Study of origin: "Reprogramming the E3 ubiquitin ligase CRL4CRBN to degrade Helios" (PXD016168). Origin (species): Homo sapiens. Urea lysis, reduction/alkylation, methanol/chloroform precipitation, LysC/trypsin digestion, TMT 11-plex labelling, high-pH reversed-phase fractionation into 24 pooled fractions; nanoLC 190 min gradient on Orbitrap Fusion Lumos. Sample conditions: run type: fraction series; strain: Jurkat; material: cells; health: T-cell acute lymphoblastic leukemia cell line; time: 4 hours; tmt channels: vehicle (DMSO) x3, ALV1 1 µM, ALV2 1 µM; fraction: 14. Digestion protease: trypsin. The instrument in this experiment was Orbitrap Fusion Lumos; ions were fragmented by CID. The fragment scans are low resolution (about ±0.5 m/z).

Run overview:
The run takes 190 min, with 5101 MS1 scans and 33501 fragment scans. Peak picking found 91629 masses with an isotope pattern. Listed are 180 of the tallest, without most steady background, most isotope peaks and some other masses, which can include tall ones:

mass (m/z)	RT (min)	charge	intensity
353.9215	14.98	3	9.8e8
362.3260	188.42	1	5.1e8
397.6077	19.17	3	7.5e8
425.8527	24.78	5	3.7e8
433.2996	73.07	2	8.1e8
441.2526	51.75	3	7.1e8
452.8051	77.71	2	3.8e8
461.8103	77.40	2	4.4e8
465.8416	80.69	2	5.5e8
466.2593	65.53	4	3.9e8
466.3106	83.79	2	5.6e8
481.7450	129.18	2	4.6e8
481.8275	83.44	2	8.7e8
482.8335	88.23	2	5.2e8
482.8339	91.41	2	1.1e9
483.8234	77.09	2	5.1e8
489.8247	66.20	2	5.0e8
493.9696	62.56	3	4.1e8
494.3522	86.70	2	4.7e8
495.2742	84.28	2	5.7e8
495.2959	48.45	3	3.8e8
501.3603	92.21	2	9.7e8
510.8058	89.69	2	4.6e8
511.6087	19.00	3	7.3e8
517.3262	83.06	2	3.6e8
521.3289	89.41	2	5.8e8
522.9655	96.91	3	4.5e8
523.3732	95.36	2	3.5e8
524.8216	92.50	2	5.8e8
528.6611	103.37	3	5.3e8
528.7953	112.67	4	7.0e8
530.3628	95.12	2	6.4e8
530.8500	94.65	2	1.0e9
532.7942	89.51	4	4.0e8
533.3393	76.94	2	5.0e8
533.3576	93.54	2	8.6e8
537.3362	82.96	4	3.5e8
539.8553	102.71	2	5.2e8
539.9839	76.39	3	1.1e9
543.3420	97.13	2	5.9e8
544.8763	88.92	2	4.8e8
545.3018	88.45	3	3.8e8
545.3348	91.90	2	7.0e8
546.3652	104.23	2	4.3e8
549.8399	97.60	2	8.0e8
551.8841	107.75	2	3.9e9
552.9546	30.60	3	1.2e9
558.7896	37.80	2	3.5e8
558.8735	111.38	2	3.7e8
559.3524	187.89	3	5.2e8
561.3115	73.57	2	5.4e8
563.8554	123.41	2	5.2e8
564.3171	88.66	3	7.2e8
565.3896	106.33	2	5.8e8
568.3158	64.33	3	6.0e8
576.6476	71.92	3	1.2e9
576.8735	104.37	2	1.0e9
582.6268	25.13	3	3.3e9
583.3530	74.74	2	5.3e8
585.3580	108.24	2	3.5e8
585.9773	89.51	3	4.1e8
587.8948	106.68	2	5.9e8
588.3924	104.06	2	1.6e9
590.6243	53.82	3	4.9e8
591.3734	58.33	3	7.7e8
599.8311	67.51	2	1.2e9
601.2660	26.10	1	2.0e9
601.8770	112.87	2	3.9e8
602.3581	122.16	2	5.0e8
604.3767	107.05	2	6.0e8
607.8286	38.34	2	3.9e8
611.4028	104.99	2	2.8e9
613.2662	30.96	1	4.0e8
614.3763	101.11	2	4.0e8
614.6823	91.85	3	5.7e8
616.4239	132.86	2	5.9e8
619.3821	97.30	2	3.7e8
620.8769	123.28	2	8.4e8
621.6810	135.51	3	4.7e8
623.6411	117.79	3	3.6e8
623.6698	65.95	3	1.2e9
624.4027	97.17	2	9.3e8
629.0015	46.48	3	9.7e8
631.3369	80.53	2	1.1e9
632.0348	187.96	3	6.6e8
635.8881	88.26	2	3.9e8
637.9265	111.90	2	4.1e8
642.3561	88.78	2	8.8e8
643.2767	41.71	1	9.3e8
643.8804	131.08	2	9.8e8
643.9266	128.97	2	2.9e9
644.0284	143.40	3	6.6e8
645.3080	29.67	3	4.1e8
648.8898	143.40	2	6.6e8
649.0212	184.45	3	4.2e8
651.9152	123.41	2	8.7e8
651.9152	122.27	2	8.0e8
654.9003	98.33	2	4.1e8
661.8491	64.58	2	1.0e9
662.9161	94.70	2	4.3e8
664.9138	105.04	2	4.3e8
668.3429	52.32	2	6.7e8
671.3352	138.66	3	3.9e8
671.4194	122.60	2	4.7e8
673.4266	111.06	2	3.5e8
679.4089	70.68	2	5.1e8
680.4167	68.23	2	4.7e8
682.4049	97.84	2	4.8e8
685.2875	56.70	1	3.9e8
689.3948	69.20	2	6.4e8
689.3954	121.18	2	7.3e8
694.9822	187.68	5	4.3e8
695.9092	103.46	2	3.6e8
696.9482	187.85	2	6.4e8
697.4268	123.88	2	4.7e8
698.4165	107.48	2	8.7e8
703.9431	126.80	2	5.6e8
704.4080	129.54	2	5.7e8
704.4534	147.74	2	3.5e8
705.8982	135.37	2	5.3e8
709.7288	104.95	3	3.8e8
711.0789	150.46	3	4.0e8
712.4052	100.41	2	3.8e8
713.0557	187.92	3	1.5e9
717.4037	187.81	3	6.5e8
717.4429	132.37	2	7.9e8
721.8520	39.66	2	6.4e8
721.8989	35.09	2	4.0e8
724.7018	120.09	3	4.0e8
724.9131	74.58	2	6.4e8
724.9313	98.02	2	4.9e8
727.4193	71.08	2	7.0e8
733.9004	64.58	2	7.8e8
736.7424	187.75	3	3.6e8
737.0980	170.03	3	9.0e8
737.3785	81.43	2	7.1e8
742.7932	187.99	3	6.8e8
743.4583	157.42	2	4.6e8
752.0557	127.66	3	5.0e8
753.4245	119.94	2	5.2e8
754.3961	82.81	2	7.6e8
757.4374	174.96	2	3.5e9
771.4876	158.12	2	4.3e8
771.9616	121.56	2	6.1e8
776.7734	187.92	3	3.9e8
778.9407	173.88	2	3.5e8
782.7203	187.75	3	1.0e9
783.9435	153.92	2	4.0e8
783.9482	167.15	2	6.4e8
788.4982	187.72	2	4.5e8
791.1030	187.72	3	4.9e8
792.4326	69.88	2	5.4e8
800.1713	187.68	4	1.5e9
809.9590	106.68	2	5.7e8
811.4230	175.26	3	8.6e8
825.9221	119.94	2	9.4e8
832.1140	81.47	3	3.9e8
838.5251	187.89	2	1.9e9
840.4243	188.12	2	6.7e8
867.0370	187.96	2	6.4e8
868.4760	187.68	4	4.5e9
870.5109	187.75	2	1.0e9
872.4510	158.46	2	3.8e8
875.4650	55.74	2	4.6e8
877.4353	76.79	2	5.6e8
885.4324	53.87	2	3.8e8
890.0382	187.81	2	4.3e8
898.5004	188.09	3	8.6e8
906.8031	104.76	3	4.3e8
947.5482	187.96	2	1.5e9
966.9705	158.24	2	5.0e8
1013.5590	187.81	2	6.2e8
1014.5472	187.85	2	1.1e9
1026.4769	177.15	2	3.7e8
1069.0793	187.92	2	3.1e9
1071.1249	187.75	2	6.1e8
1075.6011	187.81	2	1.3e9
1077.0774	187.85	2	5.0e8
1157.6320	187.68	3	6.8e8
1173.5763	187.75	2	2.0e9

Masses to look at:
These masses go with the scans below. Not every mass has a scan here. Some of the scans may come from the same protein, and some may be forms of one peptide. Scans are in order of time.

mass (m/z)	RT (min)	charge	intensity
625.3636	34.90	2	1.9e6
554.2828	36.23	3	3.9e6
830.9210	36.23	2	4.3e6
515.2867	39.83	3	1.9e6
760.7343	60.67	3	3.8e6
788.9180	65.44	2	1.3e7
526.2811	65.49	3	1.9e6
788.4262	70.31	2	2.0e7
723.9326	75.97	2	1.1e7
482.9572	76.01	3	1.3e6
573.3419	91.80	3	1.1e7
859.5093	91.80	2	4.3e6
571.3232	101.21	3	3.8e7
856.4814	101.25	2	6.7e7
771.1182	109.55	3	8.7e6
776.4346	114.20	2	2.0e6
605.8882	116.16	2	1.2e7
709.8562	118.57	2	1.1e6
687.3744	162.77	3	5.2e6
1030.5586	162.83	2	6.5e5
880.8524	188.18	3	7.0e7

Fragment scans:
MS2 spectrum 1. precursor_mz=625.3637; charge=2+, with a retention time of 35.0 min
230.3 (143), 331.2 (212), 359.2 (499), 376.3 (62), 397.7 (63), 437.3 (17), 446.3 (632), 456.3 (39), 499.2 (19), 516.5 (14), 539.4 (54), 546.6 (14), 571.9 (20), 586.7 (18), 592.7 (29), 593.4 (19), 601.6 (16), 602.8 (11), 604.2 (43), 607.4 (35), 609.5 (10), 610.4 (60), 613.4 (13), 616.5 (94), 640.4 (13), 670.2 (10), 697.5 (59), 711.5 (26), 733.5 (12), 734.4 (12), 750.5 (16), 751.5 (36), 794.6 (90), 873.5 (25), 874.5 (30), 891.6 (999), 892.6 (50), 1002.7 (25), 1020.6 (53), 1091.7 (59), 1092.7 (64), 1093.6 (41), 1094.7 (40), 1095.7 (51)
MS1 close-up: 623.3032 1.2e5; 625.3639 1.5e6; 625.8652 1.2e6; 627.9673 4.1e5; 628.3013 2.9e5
Peptide: [TMT6plex]-EPPSAYK[TMT6plex] [0.99]
Interpreted peaks: a1 (331.2), b1 (359.2), y1 (376.3), y5 2+ (397.7), y6 2+ (446.3), b2 (456.3), y2 (539.4), y3 (610.4), prec-H2O 2+ (616.5), b4 (640.4), y4 (697.5), b5 (711.5), y5 (794.6), y6-H2O (873.5), y6 (891.6), y6 M+1 (892.6)

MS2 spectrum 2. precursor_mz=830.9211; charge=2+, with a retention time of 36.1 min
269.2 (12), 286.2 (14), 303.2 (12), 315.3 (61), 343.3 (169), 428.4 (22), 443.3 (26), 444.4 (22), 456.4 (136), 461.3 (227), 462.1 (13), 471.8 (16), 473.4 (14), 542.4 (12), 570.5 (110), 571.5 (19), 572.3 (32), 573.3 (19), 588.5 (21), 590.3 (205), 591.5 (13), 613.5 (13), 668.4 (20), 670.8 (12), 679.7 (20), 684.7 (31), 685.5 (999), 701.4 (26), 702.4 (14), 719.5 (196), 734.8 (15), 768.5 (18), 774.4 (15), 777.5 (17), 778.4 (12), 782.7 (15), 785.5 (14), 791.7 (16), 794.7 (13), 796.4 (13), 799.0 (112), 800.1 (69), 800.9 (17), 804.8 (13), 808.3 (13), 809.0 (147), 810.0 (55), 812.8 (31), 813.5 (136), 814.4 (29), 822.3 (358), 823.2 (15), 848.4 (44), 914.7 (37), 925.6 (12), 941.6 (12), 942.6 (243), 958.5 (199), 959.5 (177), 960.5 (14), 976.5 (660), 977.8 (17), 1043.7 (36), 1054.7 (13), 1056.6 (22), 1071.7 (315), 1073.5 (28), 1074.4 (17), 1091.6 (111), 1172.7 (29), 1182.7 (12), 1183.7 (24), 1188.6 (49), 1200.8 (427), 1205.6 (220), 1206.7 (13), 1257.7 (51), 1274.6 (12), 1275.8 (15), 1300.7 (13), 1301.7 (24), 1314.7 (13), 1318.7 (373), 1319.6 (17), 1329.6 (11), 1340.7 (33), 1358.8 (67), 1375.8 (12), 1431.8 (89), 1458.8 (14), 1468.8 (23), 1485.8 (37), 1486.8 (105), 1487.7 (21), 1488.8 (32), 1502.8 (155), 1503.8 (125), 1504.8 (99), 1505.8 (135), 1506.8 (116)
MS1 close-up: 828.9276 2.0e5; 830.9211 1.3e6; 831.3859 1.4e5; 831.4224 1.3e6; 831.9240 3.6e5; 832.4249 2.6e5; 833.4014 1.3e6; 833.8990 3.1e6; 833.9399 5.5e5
Peptide: [TMT6plex]-LLNDQEEEGTQR [0.99]
Interpreted peaks: a1 (315.3), b1 (343.3), a2 (428.4), y4-H2O (443.3), b2 (456.4), y4 (461.3), b3 (570.5), b3 M+1 (571.5), y5-H2O (572.3), y5 (590.3), y5 M+1 (591.5), b4-NH3 (668.4), b4 (685.5), y6-H2O (701.4), y6 (719.5), b5 (813.5), b5 M+1 (814.4), prec-H2O 2+ (822.3), y7 (848.4), a6 (914.7), b6 (942.6), y8-H2O (958.5), y8 (976.5), a7 (1043.7), b7 (1071.7), y9-H2O (1073.5), y9-H2O M+1 (1074.4), y9 (1091.6), a8 (1172.7), b8-NH3 (1183.7), y10-NH3 (1188.6), b8 (1200.8), y10 (1205.6), y10 M+1 (1206.7), b9 (1257.7), y11-NH3 (1301.7), y11 (1318.7), y11 M+1 (1319.6), b10-H2O (1340.7), b10 (1358.8), b11-H2O (1468.8), b11 (1486.8), b11 M+1 (1487.7)

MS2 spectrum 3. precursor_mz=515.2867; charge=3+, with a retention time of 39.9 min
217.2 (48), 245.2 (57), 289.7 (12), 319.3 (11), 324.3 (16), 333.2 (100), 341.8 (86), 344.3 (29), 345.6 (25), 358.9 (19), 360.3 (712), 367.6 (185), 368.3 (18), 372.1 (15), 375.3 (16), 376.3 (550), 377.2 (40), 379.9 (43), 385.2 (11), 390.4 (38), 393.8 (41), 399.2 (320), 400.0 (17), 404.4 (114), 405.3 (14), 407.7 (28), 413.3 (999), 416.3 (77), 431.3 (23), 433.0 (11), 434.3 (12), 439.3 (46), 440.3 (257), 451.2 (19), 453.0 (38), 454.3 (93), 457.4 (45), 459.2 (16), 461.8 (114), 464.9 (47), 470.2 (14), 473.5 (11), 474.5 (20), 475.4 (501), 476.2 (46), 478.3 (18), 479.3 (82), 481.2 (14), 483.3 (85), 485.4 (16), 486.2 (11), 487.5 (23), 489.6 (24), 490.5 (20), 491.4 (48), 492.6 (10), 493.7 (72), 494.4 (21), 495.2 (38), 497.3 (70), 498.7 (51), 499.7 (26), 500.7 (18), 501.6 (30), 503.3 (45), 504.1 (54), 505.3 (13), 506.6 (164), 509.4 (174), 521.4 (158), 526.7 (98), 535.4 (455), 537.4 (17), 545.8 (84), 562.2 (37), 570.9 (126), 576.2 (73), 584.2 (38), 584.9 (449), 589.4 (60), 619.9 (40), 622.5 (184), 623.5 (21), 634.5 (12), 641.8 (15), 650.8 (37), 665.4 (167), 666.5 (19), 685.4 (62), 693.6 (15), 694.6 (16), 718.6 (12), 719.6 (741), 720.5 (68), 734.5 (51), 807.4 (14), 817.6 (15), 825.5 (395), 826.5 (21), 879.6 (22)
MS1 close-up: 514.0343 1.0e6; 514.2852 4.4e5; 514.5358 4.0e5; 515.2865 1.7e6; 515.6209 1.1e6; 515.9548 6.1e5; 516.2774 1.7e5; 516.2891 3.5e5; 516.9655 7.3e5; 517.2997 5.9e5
Peptide: [TMT6plex]-HSPNC[Carbamidomethyl]PFVK[TMT6plex] [0.99]
Interpreted peaks: b4 2+ (333.2), y4 2+ (360.3), y1 (376.3), y1 M+1 (377.2), b5-H2O 2+ (404.4), b5 2+ (413.3), y5 2+ (440.3), b2 (454.3), y2-H2O (457.4), b6 2+ (461.8), y2 (475.4), y2 M+1 (476.2), y6 2+ (497.3), prec-H2O 3+ (509.4), b7 2+ (535.4), y7 2+ (545.8), b8 2+ (584.9), y8 2+ (589.4), y3 (622.5), y3 M+1 (623.5), b4 (665.4), b4 M+1 (666.5), y4 (719.6), y4 M+1 (720.5), b5 (825.5), b5 M+1 (826.5), y5 (879.6)

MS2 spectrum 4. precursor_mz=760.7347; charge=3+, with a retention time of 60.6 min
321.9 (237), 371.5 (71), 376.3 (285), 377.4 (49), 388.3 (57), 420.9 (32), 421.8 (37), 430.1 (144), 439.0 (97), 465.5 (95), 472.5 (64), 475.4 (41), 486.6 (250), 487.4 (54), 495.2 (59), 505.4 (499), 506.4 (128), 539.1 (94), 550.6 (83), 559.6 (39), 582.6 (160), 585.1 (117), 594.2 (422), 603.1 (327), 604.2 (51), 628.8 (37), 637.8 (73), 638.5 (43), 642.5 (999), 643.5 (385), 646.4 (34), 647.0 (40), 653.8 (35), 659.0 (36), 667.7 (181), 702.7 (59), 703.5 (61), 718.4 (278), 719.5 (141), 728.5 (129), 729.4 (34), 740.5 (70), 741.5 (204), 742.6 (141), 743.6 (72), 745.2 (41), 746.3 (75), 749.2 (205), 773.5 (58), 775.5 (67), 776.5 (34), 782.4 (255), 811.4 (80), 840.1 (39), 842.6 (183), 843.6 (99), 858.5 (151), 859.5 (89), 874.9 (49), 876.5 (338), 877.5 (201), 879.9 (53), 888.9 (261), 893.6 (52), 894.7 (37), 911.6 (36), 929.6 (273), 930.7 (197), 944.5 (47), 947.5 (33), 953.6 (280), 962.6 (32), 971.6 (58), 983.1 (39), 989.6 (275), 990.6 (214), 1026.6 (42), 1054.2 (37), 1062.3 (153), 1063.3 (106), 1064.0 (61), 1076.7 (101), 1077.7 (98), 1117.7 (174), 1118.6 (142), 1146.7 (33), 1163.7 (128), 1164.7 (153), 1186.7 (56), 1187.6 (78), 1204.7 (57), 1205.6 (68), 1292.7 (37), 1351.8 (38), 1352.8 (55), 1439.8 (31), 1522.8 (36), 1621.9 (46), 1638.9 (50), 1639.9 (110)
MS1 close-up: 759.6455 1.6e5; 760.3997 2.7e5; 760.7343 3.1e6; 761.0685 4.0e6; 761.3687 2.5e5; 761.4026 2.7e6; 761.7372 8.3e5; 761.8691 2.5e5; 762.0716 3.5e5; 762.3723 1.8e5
Peptide: [TMT6plex]-SASQDGTLQSFSTVHEK[TMT6plex] [0.99]
Interpreted peaks: y3 2+ (321.9), y1 (376.3), y1 M+1 (377.4), b2 (388.3), b7 2+ (439.0), y6 2+ (465.5), b3 (475.4), b8-H2O 2+ (486.6), y2 (505.4), y2 M+1 (506.4), y7 2+ (539.1), b9-H2O 2+ (550.6), b9 2+ (559.6), y8 2+ (582.6), b10-H2O 2+ (594.2), b10 2+ (603.1), y3 (642.5), y3 M+1 (643.5), y9 2+ (646.4), b5 (718.4), b5 M+1 (719.5), y4 (741.5), b6 (775.5), b6 M+1 (776.5), y12 2+ (782.4), y5 (842.6), y5 M+1 (843.6), b7-H2O (858.5), b7 (876.5), b7 M+1 (877.5), b15 2+ (888.9), y6-H2O (911.6), y6 (929.6), y6 M+1 (930.7), b8-H2O (971.6), b8 (989.6), b8 M+1 (990.6), y7 (1076.7), b9 (1117.7), b9 M+1 (1118.6), y8-NH3 (1146.7), y8 (1163.7), b10-H2O (1186.7), b10-NH3 (1187.6), b10 (1204.7), b11 (1351.8), b13-NH3 (1522.8), b14-NH3 (1621.9), b14 (1638.9)

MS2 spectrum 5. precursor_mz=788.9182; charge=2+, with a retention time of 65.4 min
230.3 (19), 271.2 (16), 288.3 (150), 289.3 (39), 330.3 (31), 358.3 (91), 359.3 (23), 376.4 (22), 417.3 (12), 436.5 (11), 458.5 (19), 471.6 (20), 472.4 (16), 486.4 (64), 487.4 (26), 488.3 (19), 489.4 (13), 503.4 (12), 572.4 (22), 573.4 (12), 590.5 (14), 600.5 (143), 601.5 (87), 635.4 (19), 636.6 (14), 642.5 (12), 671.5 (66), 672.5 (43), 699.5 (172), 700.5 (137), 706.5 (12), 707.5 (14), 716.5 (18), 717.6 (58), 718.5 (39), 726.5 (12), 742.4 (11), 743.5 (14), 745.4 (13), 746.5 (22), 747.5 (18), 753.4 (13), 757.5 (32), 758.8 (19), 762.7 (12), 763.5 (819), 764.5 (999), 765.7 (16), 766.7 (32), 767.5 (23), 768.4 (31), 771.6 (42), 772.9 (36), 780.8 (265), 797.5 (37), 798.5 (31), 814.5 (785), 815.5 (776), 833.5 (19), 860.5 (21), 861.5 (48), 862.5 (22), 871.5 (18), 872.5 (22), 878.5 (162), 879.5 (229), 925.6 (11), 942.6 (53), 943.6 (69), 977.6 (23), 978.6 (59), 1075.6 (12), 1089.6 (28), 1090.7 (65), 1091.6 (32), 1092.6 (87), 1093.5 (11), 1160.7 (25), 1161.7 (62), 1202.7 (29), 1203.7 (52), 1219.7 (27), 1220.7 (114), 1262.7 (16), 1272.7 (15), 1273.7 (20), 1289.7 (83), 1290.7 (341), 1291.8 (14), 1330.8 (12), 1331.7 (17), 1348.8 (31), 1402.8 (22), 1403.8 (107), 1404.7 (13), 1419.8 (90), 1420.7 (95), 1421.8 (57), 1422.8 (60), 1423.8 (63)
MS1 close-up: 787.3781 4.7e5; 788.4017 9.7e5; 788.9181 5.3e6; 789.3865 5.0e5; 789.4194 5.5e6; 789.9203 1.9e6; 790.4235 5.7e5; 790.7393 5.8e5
Peptide: [TMT6plex]-QQNVN[Deamidated]GAFAELR [0.99]
Interpreted peaks: y2 (288.3), a1 (330.3), b1 (358.3), b1 M+1 (359.3), b2 (486.4), b2 M+1 (487.4), a3 (572.4), b3 (600.5), a4 (671.5), b4 (699.5), y7-NH3 (746.5), y7 (763.5), prec-NH3 2+ (780.8), b5-NH3 (797.5), b5 (814.5), y8-H2O (860.5), y8-NH3 (861.5), y8-NH3 M+1 (862.5), y8 (878.5), b7 (942.6), y9 (977.6), b8 (1089.6), b9 (1160.7), y11-NH3 (1202.7), y11 (1219.7), b10 (1289.7), b11 (1402.8)

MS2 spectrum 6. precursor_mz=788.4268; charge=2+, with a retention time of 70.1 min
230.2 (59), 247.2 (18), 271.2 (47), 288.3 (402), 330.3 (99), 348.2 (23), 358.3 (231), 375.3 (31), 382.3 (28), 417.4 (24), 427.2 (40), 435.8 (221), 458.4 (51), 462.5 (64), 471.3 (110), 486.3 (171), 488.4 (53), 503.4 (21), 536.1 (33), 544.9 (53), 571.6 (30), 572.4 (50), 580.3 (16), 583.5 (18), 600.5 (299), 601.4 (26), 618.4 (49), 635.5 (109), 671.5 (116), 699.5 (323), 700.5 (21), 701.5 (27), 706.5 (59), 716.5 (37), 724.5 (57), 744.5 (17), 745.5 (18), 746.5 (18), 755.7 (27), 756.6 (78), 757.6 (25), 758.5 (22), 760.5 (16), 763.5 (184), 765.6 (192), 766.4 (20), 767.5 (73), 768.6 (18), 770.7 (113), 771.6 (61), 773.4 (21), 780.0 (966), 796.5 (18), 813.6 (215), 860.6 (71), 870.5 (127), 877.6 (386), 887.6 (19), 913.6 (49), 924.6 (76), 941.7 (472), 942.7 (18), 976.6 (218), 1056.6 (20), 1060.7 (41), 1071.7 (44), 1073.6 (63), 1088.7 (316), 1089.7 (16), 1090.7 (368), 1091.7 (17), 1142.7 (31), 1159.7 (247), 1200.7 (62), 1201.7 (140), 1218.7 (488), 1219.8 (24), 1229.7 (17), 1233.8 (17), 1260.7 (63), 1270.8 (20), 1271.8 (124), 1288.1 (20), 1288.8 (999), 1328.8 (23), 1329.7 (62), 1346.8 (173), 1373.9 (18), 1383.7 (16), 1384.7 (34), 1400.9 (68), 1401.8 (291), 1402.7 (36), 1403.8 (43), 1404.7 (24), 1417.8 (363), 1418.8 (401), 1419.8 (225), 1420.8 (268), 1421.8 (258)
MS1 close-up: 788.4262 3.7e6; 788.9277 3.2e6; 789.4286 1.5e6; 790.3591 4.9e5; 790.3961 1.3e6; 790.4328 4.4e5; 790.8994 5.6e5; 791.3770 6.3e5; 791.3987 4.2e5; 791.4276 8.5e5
Against scan 5, this peptide measures about 0.98 Da lighter. Recurring here: that scan's b1, b2, b3, b4, y2 and y7.
Peptide: [TMT6plex]-QQNVNGAFAELR [0.99]
Interpreted peaks: y2-NH3 (271.2), y2 (288.3), a1 (330.3), b1 (358.3), y7 2+ (382.3), y3 (417.4), a2 (458.4), y4-NH3 (471.3), b2 (486.3), y4 (488.4), a3 (572.4), b3 (600.5), b3 M+1 (601.4), y5-NH3 (618.4), y5 (635.5), a4 (671.5), b4 (699.5), b4 M+1 (700.5), y6 (706.5), y7-H2O (745.5), y7 (763.5), b5-NH3 (796.5), b5 (813.6), y8-NH3 (860.6), b6 (870.5), y8 (877.6), a7 (913.6), b7-NH3 (924.6), b7 (941.7), b7 M+1 (942.7), y9 (976.6), a8 (1060.7), b8-NH3 (1071.7), y10-NH3 (1073.6), b8 (1088.7), b8 M+1 (1089.7), y10 (1090.7), y10 M+1 (1091.7), b9-NH3 (1142.7), b9 (1159.7), y11-H2O (1200.7), y11-NH3 (1201.7), y11 (1218.7), y11 M+1 (1219.8), a10 (1260.7), b10-H2O (1270.8), b10-NH3 (1271.8), b10 (1288.8), b11-NH3 (1384.7), b11 (1401.8), b11 M+1 (1402.7)

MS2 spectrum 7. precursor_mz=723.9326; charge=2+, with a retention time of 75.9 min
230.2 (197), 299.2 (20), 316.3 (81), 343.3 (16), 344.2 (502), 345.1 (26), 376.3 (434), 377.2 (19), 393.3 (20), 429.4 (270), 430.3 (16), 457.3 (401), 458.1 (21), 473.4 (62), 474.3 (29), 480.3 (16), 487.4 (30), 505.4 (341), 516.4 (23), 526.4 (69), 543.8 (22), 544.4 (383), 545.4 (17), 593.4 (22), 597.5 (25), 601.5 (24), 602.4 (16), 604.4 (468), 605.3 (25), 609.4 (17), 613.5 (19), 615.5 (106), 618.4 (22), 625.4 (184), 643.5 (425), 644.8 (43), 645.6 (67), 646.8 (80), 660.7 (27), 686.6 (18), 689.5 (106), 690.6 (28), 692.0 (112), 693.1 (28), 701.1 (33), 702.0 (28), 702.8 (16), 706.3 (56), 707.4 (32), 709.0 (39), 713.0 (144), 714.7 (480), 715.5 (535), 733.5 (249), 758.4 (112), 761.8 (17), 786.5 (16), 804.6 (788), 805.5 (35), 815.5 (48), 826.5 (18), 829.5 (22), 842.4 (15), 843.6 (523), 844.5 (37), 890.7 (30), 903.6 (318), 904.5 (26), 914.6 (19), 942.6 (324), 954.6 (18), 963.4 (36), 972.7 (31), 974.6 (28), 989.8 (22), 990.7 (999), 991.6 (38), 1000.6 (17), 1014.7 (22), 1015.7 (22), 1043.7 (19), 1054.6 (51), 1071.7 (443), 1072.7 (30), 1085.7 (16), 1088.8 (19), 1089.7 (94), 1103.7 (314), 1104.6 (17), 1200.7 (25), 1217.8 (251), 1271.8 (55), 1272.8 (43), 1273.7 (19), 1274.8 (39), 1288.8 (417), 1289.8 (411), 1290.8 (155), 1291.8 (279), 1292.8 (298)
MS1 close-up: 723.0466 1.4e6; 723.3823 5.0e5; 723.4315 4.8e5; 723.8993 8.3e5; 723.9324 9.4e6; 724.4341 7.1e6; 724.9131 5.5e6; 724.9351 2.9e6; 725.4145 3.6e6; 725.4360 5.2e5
Peptide: [TMT6plex]-NISVAEVEK[TMT6plex] [0.99]
Interpreted peaks: a1 (316.3), b1 (344.2), y1 (376.3), y1 M+1 (377.2), a2 (429.4), b2 (457.3), b2 M+1 (458.1), y2 (505.4), a3 (516.4), b3-H2O (526.4), b3 (544.4), b3 M+1 (545.4), y3 (604.4), y3 M+1 (605.3), a4 (615.5), b4-H2O (625.4), b4 (643.5), prec-H2O 2+ (714.7), y4 (733.5), y5 (804.6), y5 M+1 (805.5), a6 (815.5), b6 (843.6), b6 M+1 (844.5), y6 (903.6), y6 M+1 (904.5), b7 (942.6), y7-H2O (972.7), y7 (990.7), y7 M+1 (991.6), b8-NH3 (1054.6), b8 (1071.7), b8 M+1 (1072.7), y8 (1103.7), y8 M+1 (1104.6)

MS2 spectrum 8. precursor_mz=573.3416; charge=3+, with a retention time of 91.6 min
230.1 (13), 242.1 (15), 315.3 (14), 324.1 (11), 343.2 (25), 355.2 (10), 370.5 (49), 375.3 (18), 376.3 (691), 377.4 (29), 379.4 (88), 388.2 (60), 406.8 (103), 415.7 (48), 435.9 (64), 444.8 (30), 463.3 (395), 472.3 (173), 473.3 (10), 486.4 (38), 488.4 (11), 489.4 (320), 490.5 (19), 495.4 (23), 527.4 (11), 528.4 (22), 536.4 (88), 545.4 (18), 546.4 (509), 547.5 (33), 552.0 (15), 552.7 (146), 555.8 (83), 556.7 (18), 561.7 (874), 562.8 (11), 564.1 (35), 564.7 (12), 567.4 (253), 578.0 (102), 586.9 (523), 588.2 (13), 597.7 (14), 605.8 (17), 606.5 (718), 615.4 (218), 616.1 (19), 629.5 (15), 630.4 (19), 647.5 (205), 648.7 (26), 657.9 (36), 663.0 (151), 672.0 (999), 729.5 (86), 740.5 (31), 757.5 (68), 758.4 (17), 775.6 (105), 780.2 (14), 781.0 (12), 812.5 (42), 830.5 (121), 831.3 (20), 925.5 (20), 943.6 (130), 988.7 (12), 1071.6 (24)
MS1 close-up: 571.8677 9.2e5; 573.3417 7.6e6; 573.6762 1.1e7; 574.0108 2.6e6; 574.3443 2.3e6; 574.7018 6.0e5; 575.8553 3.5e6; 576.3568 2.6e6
Peptide: [TMT6plex]-AAEEVTLQTGIK[TMT6plex] [0.99]
Interpreted peaks: y1 (376.3), y1 M+1 (377.4), y5 2+ (388.2), b6-H2O 2+ (406.8), b6 2+ (415.7), y6-H2O 2+ (435.9), y6 2+ (444.8), b7-H2O 2+ (463.3), b7 2+ (472.3), y7-H2O 2+ (486.4), y2 (489.4), y2 M+1 (490.5), y7 2+ (495.4), y3-H2O (528.4), y3 (546.4), y3 M+1 (547.5), prec-H2O 3+ (567.4), b9-H2O 2+ (578.0), b9 2+ (586.9), b10-H2O 2+ (606.5), b10 2+ (615.4), y4 (647.5), y4 M+1 (648.7), b11-H2O 2+ (663.0), b11 2+ (672.0), b5 (729.5), y5-H2O (757.5), y5-H2O M+1 (758.4), y5 (775.6), b6-H2O (812.5), b6 (830.5), b6 M+1 (831.3), b7 (943.6), b8 (1071.6)

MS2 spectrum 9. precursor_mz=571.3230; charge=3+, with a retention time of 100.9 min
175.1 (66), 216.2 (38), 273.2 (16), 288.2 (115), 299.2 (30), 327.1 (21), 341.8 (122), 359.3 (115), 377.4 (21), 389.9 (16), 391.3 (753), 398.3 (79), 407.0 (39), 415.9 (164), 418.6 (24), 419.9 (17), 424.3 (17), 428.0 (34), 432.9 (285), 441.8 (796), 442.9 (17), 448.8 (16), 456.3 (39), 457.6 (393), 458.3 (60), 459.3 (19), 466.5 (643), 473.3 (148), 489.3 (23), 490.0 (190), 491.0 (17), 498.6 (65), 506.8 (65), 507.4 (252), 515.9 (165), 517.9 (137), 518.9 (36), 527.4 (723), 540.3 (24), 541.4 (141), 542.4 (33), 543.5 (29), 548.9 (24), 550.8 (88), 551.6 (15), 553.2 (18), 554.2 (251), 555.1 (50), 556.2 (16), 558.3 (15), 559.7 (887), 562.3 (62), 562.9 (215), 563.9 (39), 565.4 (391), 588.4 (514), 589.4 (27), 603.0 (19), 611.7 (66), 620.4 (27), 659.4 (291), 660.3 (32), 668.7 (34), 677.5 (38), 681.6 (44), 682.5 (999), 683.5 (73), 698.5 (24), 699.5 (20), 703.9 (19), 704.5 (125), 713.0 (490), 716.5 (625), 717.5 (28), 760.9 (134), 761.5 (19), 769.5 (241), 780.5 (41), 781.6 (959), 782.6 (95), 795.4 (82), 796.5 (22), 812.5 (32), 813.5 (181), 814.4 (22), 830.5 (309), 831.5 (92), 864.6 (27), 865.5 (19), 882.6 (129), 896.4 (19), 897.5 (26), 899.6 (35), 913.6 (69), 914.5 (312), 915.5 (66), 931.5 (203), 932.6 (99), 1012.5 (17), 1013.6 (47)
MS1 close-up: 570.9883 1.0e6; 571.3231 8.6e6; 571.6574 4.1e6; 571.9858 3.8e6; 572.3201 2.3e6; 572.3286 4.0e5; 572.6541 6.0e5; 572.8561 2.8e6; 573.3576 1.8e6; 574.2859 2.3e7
Peptide: [TMT6plex]-EPLLVTNGADNALR [0.99]
Interpreted peaks: y1 (175.1), y2 (288.2), b4 2+ (341.8), y3 or b1 (359.3), b5 2+ (391.3), y8 2+ (415.9), b6 2+ (441.8), y9 2+ (466.5), y4 (473.3), b7-H2O 2+ (490.0), y10 2+ (515.9), b8 2+ (527.4), a3 (541.4), b9-H2O 2+ (554.2), b9 2+ (562.9), prec-H2O 3+ (565.4), y5 (588.4), y5 M+1 (589.4), y6 (659.4), y6 M+1 (660.3), b4 (682.5), b4 M+1 (683.5), y7-H2O (698.5), b12 2+ (713.0), y7 (716.5), y7 M+1 (717.5), b13 2+ (769.5), b5 (781.6), b5 M+1 (782.6), y8-NH3 (813.5), y8-NH3 M+1 (814.4), y8 (830.5), y8 M+1 (831.5), b6-H2O (864.6), b6-H2O M+1 (865.5), b6 (882.6), y9 (931.5), y9 M+1 (932.6), y10-NH3 (1013.6)

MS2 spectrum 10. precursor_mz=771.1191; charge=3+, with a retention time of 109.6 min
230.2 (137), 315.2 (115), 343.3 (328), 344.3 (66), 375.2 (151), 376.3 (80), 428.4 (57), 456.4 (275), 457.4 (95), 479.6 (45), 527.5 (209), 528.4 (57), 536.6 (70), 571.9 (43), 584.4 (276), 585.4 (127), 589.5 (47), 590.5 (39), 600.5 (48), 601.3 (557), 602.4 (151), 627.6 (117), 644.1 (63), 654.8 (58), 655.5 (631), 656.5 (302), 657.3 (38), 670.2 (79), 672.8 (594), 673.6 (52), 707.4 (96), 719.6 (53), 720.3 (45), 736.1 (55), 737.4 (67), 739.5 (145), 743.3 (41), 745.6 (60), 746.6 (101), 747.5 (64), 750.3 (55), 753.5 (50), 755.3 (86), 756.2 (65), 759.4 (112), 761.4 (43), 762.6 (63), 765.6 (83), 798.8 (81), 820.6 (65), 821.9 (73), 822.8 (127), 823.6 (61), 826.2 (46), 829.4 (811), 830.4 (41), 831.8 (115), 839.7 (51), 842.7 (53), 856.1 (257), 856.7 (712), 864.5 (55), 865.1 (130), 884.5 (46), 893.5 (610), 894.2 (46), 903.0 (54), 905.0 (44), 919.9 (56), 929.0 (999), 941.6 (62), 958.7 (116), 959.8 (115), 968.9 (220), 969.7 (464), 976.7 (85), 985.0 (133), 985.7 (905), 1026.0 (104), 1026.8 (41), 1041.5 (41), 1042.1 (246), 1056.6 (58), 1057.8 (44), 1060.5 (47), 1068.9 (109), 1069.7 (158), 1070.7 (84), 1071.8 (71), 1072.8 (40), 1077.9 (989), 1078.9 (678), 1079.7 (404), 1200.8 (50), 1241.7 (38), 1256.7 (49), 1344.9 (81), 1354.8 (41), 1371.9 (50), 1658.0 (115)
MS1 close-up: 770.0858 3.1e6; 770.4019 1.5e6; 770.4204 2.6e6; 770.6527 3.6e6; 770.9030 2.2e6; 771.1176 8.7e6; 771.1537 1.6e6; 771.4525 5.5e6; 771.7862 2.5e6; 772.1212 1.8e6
Peptide: [TMT6plex]-LIAGAPSEGSGALK[TMT6plex]PELSR [0.99]
Interpreted peaks: a1 (315.2), b1 (343.3), y3 (375.2), a2 (428.4), b2 (456.4), b2 M+1 (457.4), b3 (527.5), b3 M+1 (528.4), y8 2+ (571.9), b4 (584.4), y9 2+ (600.5), y5 (601.3), y5 M+1 (602.4), y10 2+ (644.1), b5 (655.5), b5 M+1 (656.5), y11 2+ (672.8), y14 2+ (829.4), b7 (839.7), b14 2+ (856.1), y15 2+ (864.5), y16 2+ (893.5), y6-NH3 (941.6), y6 (958.7), y18 2+ (985.0), b17 2+ (1026.0), b18 2+ (1068.9)

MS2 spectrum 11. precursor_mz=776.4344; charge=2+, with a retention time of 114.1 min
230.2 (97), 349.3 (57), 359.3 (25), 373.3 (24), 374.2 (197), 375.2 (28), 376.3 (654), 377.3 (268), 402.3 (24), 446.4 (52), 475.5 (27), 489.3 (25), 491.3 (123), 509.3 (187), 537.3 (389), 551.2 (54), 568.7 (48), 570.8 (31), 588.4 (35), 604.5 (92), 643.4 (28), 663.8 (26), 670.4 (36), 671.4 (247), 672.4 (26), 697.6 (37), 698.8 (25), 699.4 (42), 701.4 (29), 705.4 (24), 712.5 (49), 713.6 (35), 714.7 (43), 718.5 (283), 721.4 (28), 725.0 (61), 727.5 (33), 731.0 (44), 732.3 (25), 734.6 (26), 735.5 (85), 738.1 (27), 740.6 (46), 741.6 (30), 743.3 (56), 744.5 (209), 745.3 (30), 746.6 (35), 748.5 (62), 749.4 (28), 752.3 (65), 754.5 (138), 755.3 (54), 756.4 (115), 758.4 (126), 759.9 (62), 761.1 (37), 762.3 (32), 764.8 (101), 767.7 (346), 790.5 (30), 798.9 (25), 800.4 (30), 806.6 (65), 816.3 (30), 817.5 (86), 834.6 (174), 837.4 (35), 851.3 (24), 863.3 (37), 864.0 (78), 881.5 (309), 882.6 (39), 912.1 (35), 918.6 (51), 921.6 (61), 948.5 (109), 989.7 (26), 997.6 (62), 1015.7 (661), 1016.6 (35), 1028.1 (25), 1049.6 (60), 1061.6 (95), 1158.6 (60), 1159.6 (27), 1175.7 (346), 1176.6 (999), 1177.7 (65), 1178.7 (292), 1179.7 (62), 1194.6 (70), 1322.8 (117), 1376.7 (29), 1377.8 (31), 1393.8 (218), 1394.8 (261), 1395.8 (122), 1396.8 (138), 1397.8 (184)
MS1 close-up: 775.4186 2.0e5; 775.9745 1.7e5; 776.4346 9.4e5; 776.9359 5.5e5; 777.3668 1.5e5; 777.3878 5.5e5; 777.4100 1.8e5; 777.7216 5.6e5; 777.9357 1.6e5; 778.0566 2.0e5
Peptide: [TMT6plex]-FC[Carbamidomethyl]PTVNLDK[TMT6plex] [0.99]
Interpreted peaks: a1 (349.3), y1-NH3 (359.3), y1 (376.3), b1 (377.3), y2 (491.3), a2 (509.3), b2 (537.3), y8 2+ (588.4), y3 (604.5), y4-NH3 (701.4), y4 (718.5), b4 (735.5), prec-H2O 2+ (767.7), y5 (817.5), b5 (834.6), y6 (918.6), b6 (948.5), y7-H2O (997.6), y7 (1015.7), y7 M+1 (1016.6), b7 (1061.6), y8 (1175.7), b8 (1176.6), b8 M+1 (1177.7)

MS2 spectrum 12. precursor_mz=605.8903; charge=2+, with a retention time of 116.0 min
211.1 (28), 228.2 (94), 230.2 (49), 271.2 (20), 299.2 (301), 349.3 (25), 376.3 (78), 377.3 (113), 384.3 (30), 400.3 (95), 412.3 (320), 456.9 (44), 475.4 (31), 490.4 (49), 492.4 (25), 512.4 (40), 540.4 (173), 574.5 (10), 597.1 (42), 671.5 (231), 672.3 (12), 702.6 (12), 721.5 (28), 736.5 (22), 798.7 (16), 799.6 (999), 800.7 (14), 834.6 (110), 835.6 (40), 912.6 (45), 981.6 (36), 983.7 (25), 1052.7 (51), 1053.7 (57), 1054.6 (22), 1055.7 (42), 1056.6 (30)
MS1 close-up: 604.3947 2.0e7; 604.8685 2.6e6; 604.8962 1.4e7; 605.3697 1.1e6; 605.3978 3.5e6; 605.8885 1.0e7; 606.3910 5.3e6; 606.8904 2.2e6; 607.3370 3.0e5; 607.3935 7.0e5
Peptide: NLAIPVINK[TMT6plex] [0.99]
Interpreted peaks: b2-NH3 (211.1), b2 (228.2), a3 (271.2), b3 (299.2), y1 (376.3), a4 (384.3), y5 2+ (400.3), b4 (412.3), y6 2+ (456.9), y2 (490.4), y8-NH3 2+ or y8-H2O 2+ (540.4), prec-H2O 2+ (597.1), b7 (721.5), y5 (799.6), y5 M+1 (800.7), b8 (835.6), y6 (912.6), y7 (983.7)

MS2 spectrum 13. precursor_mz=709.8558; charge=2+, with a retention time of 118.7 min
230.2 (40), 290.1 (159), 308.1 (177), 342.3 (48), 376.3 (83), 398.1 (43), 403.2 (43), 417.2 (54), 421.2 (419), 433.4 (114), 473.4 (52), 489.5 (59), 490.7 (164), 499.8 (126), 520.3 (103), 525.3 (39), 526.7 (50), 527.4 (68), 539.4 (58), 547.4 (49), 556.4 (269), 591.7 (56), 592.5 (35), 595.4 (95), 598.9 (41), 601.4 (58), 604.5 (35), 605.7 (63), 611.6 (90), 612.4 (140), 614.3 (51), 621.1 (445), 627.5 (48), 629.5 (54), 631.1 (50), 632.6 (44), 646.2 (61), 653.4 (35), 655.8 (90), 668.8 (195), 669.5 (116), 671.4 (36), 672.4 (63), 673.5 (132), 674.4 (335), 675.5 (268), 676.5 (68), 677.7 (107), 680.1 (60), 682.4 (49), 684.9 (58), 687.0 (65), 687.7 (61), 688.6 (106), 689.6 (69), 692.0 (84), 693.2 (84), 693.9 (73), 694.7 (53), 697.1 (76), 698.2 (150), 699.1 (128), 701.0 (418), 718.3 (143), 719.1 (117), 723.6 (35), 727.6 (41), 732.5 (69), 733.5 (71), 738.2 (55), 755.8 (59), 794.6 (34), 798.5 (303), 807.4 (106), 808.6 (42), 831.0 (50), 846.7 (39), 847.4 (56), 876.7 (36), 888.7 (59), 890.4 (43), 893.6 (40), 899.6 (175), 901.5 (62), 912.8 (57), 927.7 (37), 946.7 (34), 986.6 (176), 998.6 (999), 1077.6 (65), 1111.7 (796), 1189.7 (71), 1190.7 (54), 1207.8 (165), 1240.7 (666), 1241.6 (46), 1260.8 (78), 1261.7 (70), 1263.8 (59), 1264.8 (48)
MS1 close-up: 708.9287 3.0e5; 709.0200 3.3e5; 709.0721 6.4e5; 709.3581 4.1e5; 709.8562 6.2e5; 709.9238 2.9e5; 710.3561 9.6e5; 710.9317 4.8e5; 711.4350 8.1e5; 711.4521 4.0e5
Peptide: [TMT6plex]-DGPLGETVLEC[Carbamidomethyl] [0.99]
Interpreted peaks: y2-H2O (290.1), y2 (308.1), y3-H2O (403.2), y3 (421.2), y4 (520.3), b4-NH3 (595.4), b4 (612.4), b5 (669.5), prec-H2O 2+ (701.0), b6 (798.5), y7 (807.4), y7 M+1 (808.6), b7 (899.6), b8 (998.6), b9 (1111.7), b10 (1240.7), b10 M+1 (1241.6)

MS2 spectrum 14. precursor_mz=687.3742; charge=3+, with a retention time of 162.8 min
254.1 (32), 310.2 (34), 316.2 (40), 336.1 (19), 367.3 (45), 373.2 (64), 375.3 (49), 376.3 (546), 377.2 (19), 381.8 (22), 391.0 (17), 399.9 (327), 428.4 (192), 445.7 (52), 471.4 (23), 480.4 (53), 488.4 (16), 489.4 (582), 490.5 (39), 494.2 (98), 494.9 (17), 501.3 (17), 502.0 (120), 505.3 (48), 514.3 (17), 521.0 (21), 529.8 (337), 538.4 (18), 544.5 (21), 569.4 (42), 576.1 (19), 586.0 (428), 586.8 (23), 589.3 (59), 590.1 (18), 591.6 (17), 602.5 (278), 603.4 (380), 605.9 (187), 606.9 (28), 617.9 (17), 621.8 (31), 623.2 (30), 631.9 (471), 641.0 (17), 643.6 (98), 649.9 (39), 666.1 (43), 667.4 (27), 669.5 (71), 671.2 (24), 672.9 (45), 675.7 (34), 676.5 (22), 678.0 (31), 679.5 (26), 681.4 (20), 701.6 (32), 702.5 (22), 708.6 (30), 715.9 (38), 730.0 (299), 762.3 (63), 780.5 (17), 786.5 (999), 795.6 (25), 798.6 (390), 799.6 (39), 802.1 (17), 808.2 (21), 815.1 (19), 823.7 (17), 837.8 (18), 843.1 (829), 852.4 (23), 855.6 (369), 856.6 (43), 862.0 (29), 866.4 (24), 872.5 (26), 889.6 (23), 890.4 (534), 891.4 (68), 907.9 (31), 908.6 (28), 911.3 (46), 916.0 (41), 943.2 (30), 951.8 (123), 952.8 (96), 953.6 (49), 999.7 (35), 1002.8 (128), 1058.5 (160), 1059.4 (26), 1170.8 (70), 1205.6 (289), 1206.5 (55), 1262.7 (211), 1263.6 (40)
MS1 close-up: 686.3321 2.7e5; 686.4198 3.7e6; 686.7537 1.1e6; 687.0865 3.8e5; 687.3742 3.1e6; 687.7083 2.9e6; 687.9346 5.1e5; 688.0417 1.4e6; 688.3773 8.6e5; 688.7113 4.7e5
Peptide: [TMT6plex]-C[Carbamidomethyl]DPC[Carbamidomethyl]QPAFGPVLLK[TMT6plex] [0.99]
Interpreted peaks: y1 (376.3), y1 M+1 (377.2), y5 2+ (399.9), y6 2+ (428.4), y2-H2O (471.4), y2 (489.4), y2 M+1 (490.5), b6 2+ (494.2), y7 2+ (502.0), b2 (505.3), b7 2+ (529.8), y9 2+ (586.0), y3 (602.5), b8 2+ (603.4), b9 2+ (631.9), y4 (701.6), y11 2+ or b11 2+ (730.0), b4 (762.3), b12 2+ (786.5), y5 (798.6), y5 M+1 (799.6), b13 2+ (843.1), y6 (855.6), y6 M+1 (856.6), b5-H2O (872.5), b5 (890.4), b5 M+1 (891.4), y7 (1002.8), b7 (1058.5), b7 M+1 (1059.4), y9 (1170.8), b8 (1205.6), b8 M+1 (1206.5), b9 (1262.7), b9 M+1 (1263.6)

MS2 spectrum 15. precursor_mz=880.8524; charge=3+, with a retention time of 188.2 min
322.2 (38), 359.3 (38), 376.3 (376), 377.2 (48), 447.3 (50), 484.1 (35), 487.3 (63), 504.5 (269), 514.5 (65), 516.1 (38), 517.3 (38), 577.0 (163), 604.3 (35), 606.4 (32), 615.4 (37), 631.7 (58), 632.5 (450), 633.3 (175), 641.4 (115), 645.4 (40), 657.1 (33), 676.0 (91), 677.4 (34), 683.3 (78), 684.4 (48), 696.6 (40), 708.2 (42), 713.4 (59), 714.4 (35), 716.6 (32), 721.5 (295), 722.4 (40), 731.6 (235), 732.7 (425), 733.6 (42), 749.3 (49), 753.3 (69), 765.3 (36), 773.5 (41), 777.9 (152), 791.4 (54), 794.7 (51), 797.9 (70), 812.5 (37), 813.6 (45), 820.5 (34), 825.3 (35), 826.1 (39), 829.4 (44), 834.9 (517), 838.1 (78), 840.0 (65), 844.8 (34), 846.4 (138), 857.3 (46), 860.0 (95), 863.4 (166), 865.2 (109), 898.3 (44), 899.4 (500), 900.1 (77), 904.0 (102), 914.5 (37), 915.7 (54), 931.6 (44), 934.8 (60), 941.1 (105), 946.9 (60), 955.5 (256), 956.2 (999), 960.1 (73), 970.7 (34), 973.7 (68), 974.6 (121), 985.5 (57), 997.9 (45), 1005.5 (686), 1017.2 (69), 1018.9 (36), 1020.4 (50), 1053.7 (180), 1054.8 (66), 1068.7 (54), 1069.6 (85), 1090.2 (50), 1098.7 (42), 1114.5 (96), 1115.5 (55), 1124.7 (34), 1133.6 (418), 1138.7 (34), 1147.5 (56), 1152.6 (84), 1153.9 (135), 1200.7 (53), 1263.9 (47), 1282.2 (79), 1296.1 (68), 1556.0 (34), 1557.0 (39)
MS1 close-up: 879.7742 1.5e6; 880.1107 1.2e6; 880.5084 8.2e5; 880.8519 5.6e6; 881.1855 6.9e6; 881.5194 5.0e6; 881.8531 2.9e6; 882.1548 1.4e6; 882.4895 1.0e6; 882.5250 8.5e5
Peptide: [TMT6plex]-LQLVEAGLVEC[Carbamidomethyl]LLEIVQQK[TMT6plex] [0.99]
Interpreted peaks: y1-NH3 (359.3), y1 (376.3), y1 M+1 (377.2), y2 (504.5), b9 2+ (577.0), y3-NH3 (615.4), y3 (632.5), y3 M+1 (633.3), b10 2+ (641.4), b11 2+ (721.5), y4 (731.6), b12 2+ (777.9), b5 (812.5), b13 2+ (834.9), b14 2+ (899.4), b15 2+ or y6-H2O (955.5), y6 (973.7), b16 2+ (1005.5), b8 (1053.7), b8 M+1 (1054.8), y7-H2O (1068.7), b18 2+ (1133.6), b9 (1152.6), b10-H2O (1263.9)

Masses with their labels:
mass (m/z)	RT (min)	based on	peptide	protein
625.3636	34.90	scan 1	[TMT6plex]-EPPSAYK[TMT6plex]	CDK13
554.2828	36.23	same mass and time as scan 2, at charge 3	[TMT6plex]-LLNDQEEEGTQR	TAL1
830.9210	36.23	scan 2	[TMT6plex]-LLNDQEEEGTQR	TAL1
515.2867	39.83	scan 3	[TMT6plex]-HSPNC[Carbamidomethyl]PFVK[TMT6plex]	BIRC6
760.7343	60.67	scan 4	[TMT6plex]-SASQDGTLQSFSTVHEK[TMT6plex]	WDR36
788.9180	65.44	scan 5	[TMT6plex]-QQNVN[Deamidated]GAFAELR	TAL1 (or a close relative)
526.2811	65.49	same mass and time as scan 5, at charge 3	[TMT6plex]-QQNVN[Deamidated]GAFAELR	TAL1 (or a close relative)
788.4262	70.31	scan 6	[TMT6plex]-QQNVNGAFAELR	TAL1 (or a close relative)
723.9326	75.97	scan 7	[TMT6plex]-NISVAEVEK[TMT6plex]	MTR
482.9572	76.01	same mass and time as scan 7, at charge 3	[TMT6plex]-NISVAEVEK[TMT6plex]	MTR
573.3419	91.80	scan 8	[TMT6plex]-AAEEVTLQTGIK[TMT6plex]	MTR
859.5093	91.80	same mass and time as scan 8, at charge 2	[TMT6plex]-AAEEVTLQTGIK[TMT6plex]	MTR
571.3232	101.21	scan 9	[TMT6plex]-EPLLVTNGADNALR	WDR36
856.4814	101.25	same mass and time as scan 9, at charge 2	[TMT6plex]-EPLLVTNGADNALR	WDR36
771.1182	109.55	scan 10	[TMT6plex]-LIAGAPSEGSGALK[TMT6plex]PELSR	NOC3L
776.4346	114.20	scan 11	[TMT6plex]-FC[Carbamidomethyl]PTVNLDK[TMT6plex]	RPL27A
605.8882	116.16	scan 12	NLAIPVINK[TMT6plex]	RAP1GDS1
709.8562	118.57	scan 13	[TMT6plex]-DGPLGETVLEC[Carbamidomethyl]	UPF1
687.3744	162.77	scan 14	[TMT6plex]-C[Carbamidomethyl]DPC[Carbamidomethyl]QPAFGPVLLK[TMT6plex]	BIRC6
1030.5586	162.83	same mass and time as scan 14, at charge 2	[TMT6plex]-C[Carbamidomethyl]DPC[Carbamidomethyl]QPAFGPVLLK[TMT6plex]	BIRC6
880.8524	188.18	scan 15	[TMT6plex]-LQLVEAGLVEC[Carbamidomethyl]LLEIVQQK[TMT6plex]	RAP1GDS1

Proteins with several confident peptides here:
- Scans 2, 5 and 6: 2 peptides of T-cell acute lymphocytic leukemia protein 1 (TAL1, P17542). These scans cover residues 200-211 and 242-253 of its 331 residues. 1 of the peptides could also come from a close relative.
- Scans 3 and 14: 2 peptides of Dual E2 ubiquitin-conjugating enzyme/E3 ubiquitin-protein ligase BIRC6 (BIRC6, Q9NR09). These scans cover residues 351-359 and 1417-1430 of its 4857 residues.
- Scans 4 and 9: 2 peptides of WD repeat-containing protein 36 (WDR36, Q8NI36). These scans cover residues 289-302 and 341-357 of its 895 residues.
- Scans 7 and 8: 2 peptides of Methionine synthase (MTR, Q99707). These scans cover residues 128-139 and 1246-1254 of its 1265 residues.
- Scans 12 and 15: 2 peptides of Rap1 GTPase-GDP dissociation stimulator 1 (RAP1GDS1, P52306). These scans cover residues 259-277 and 387-395 of its 607 residues.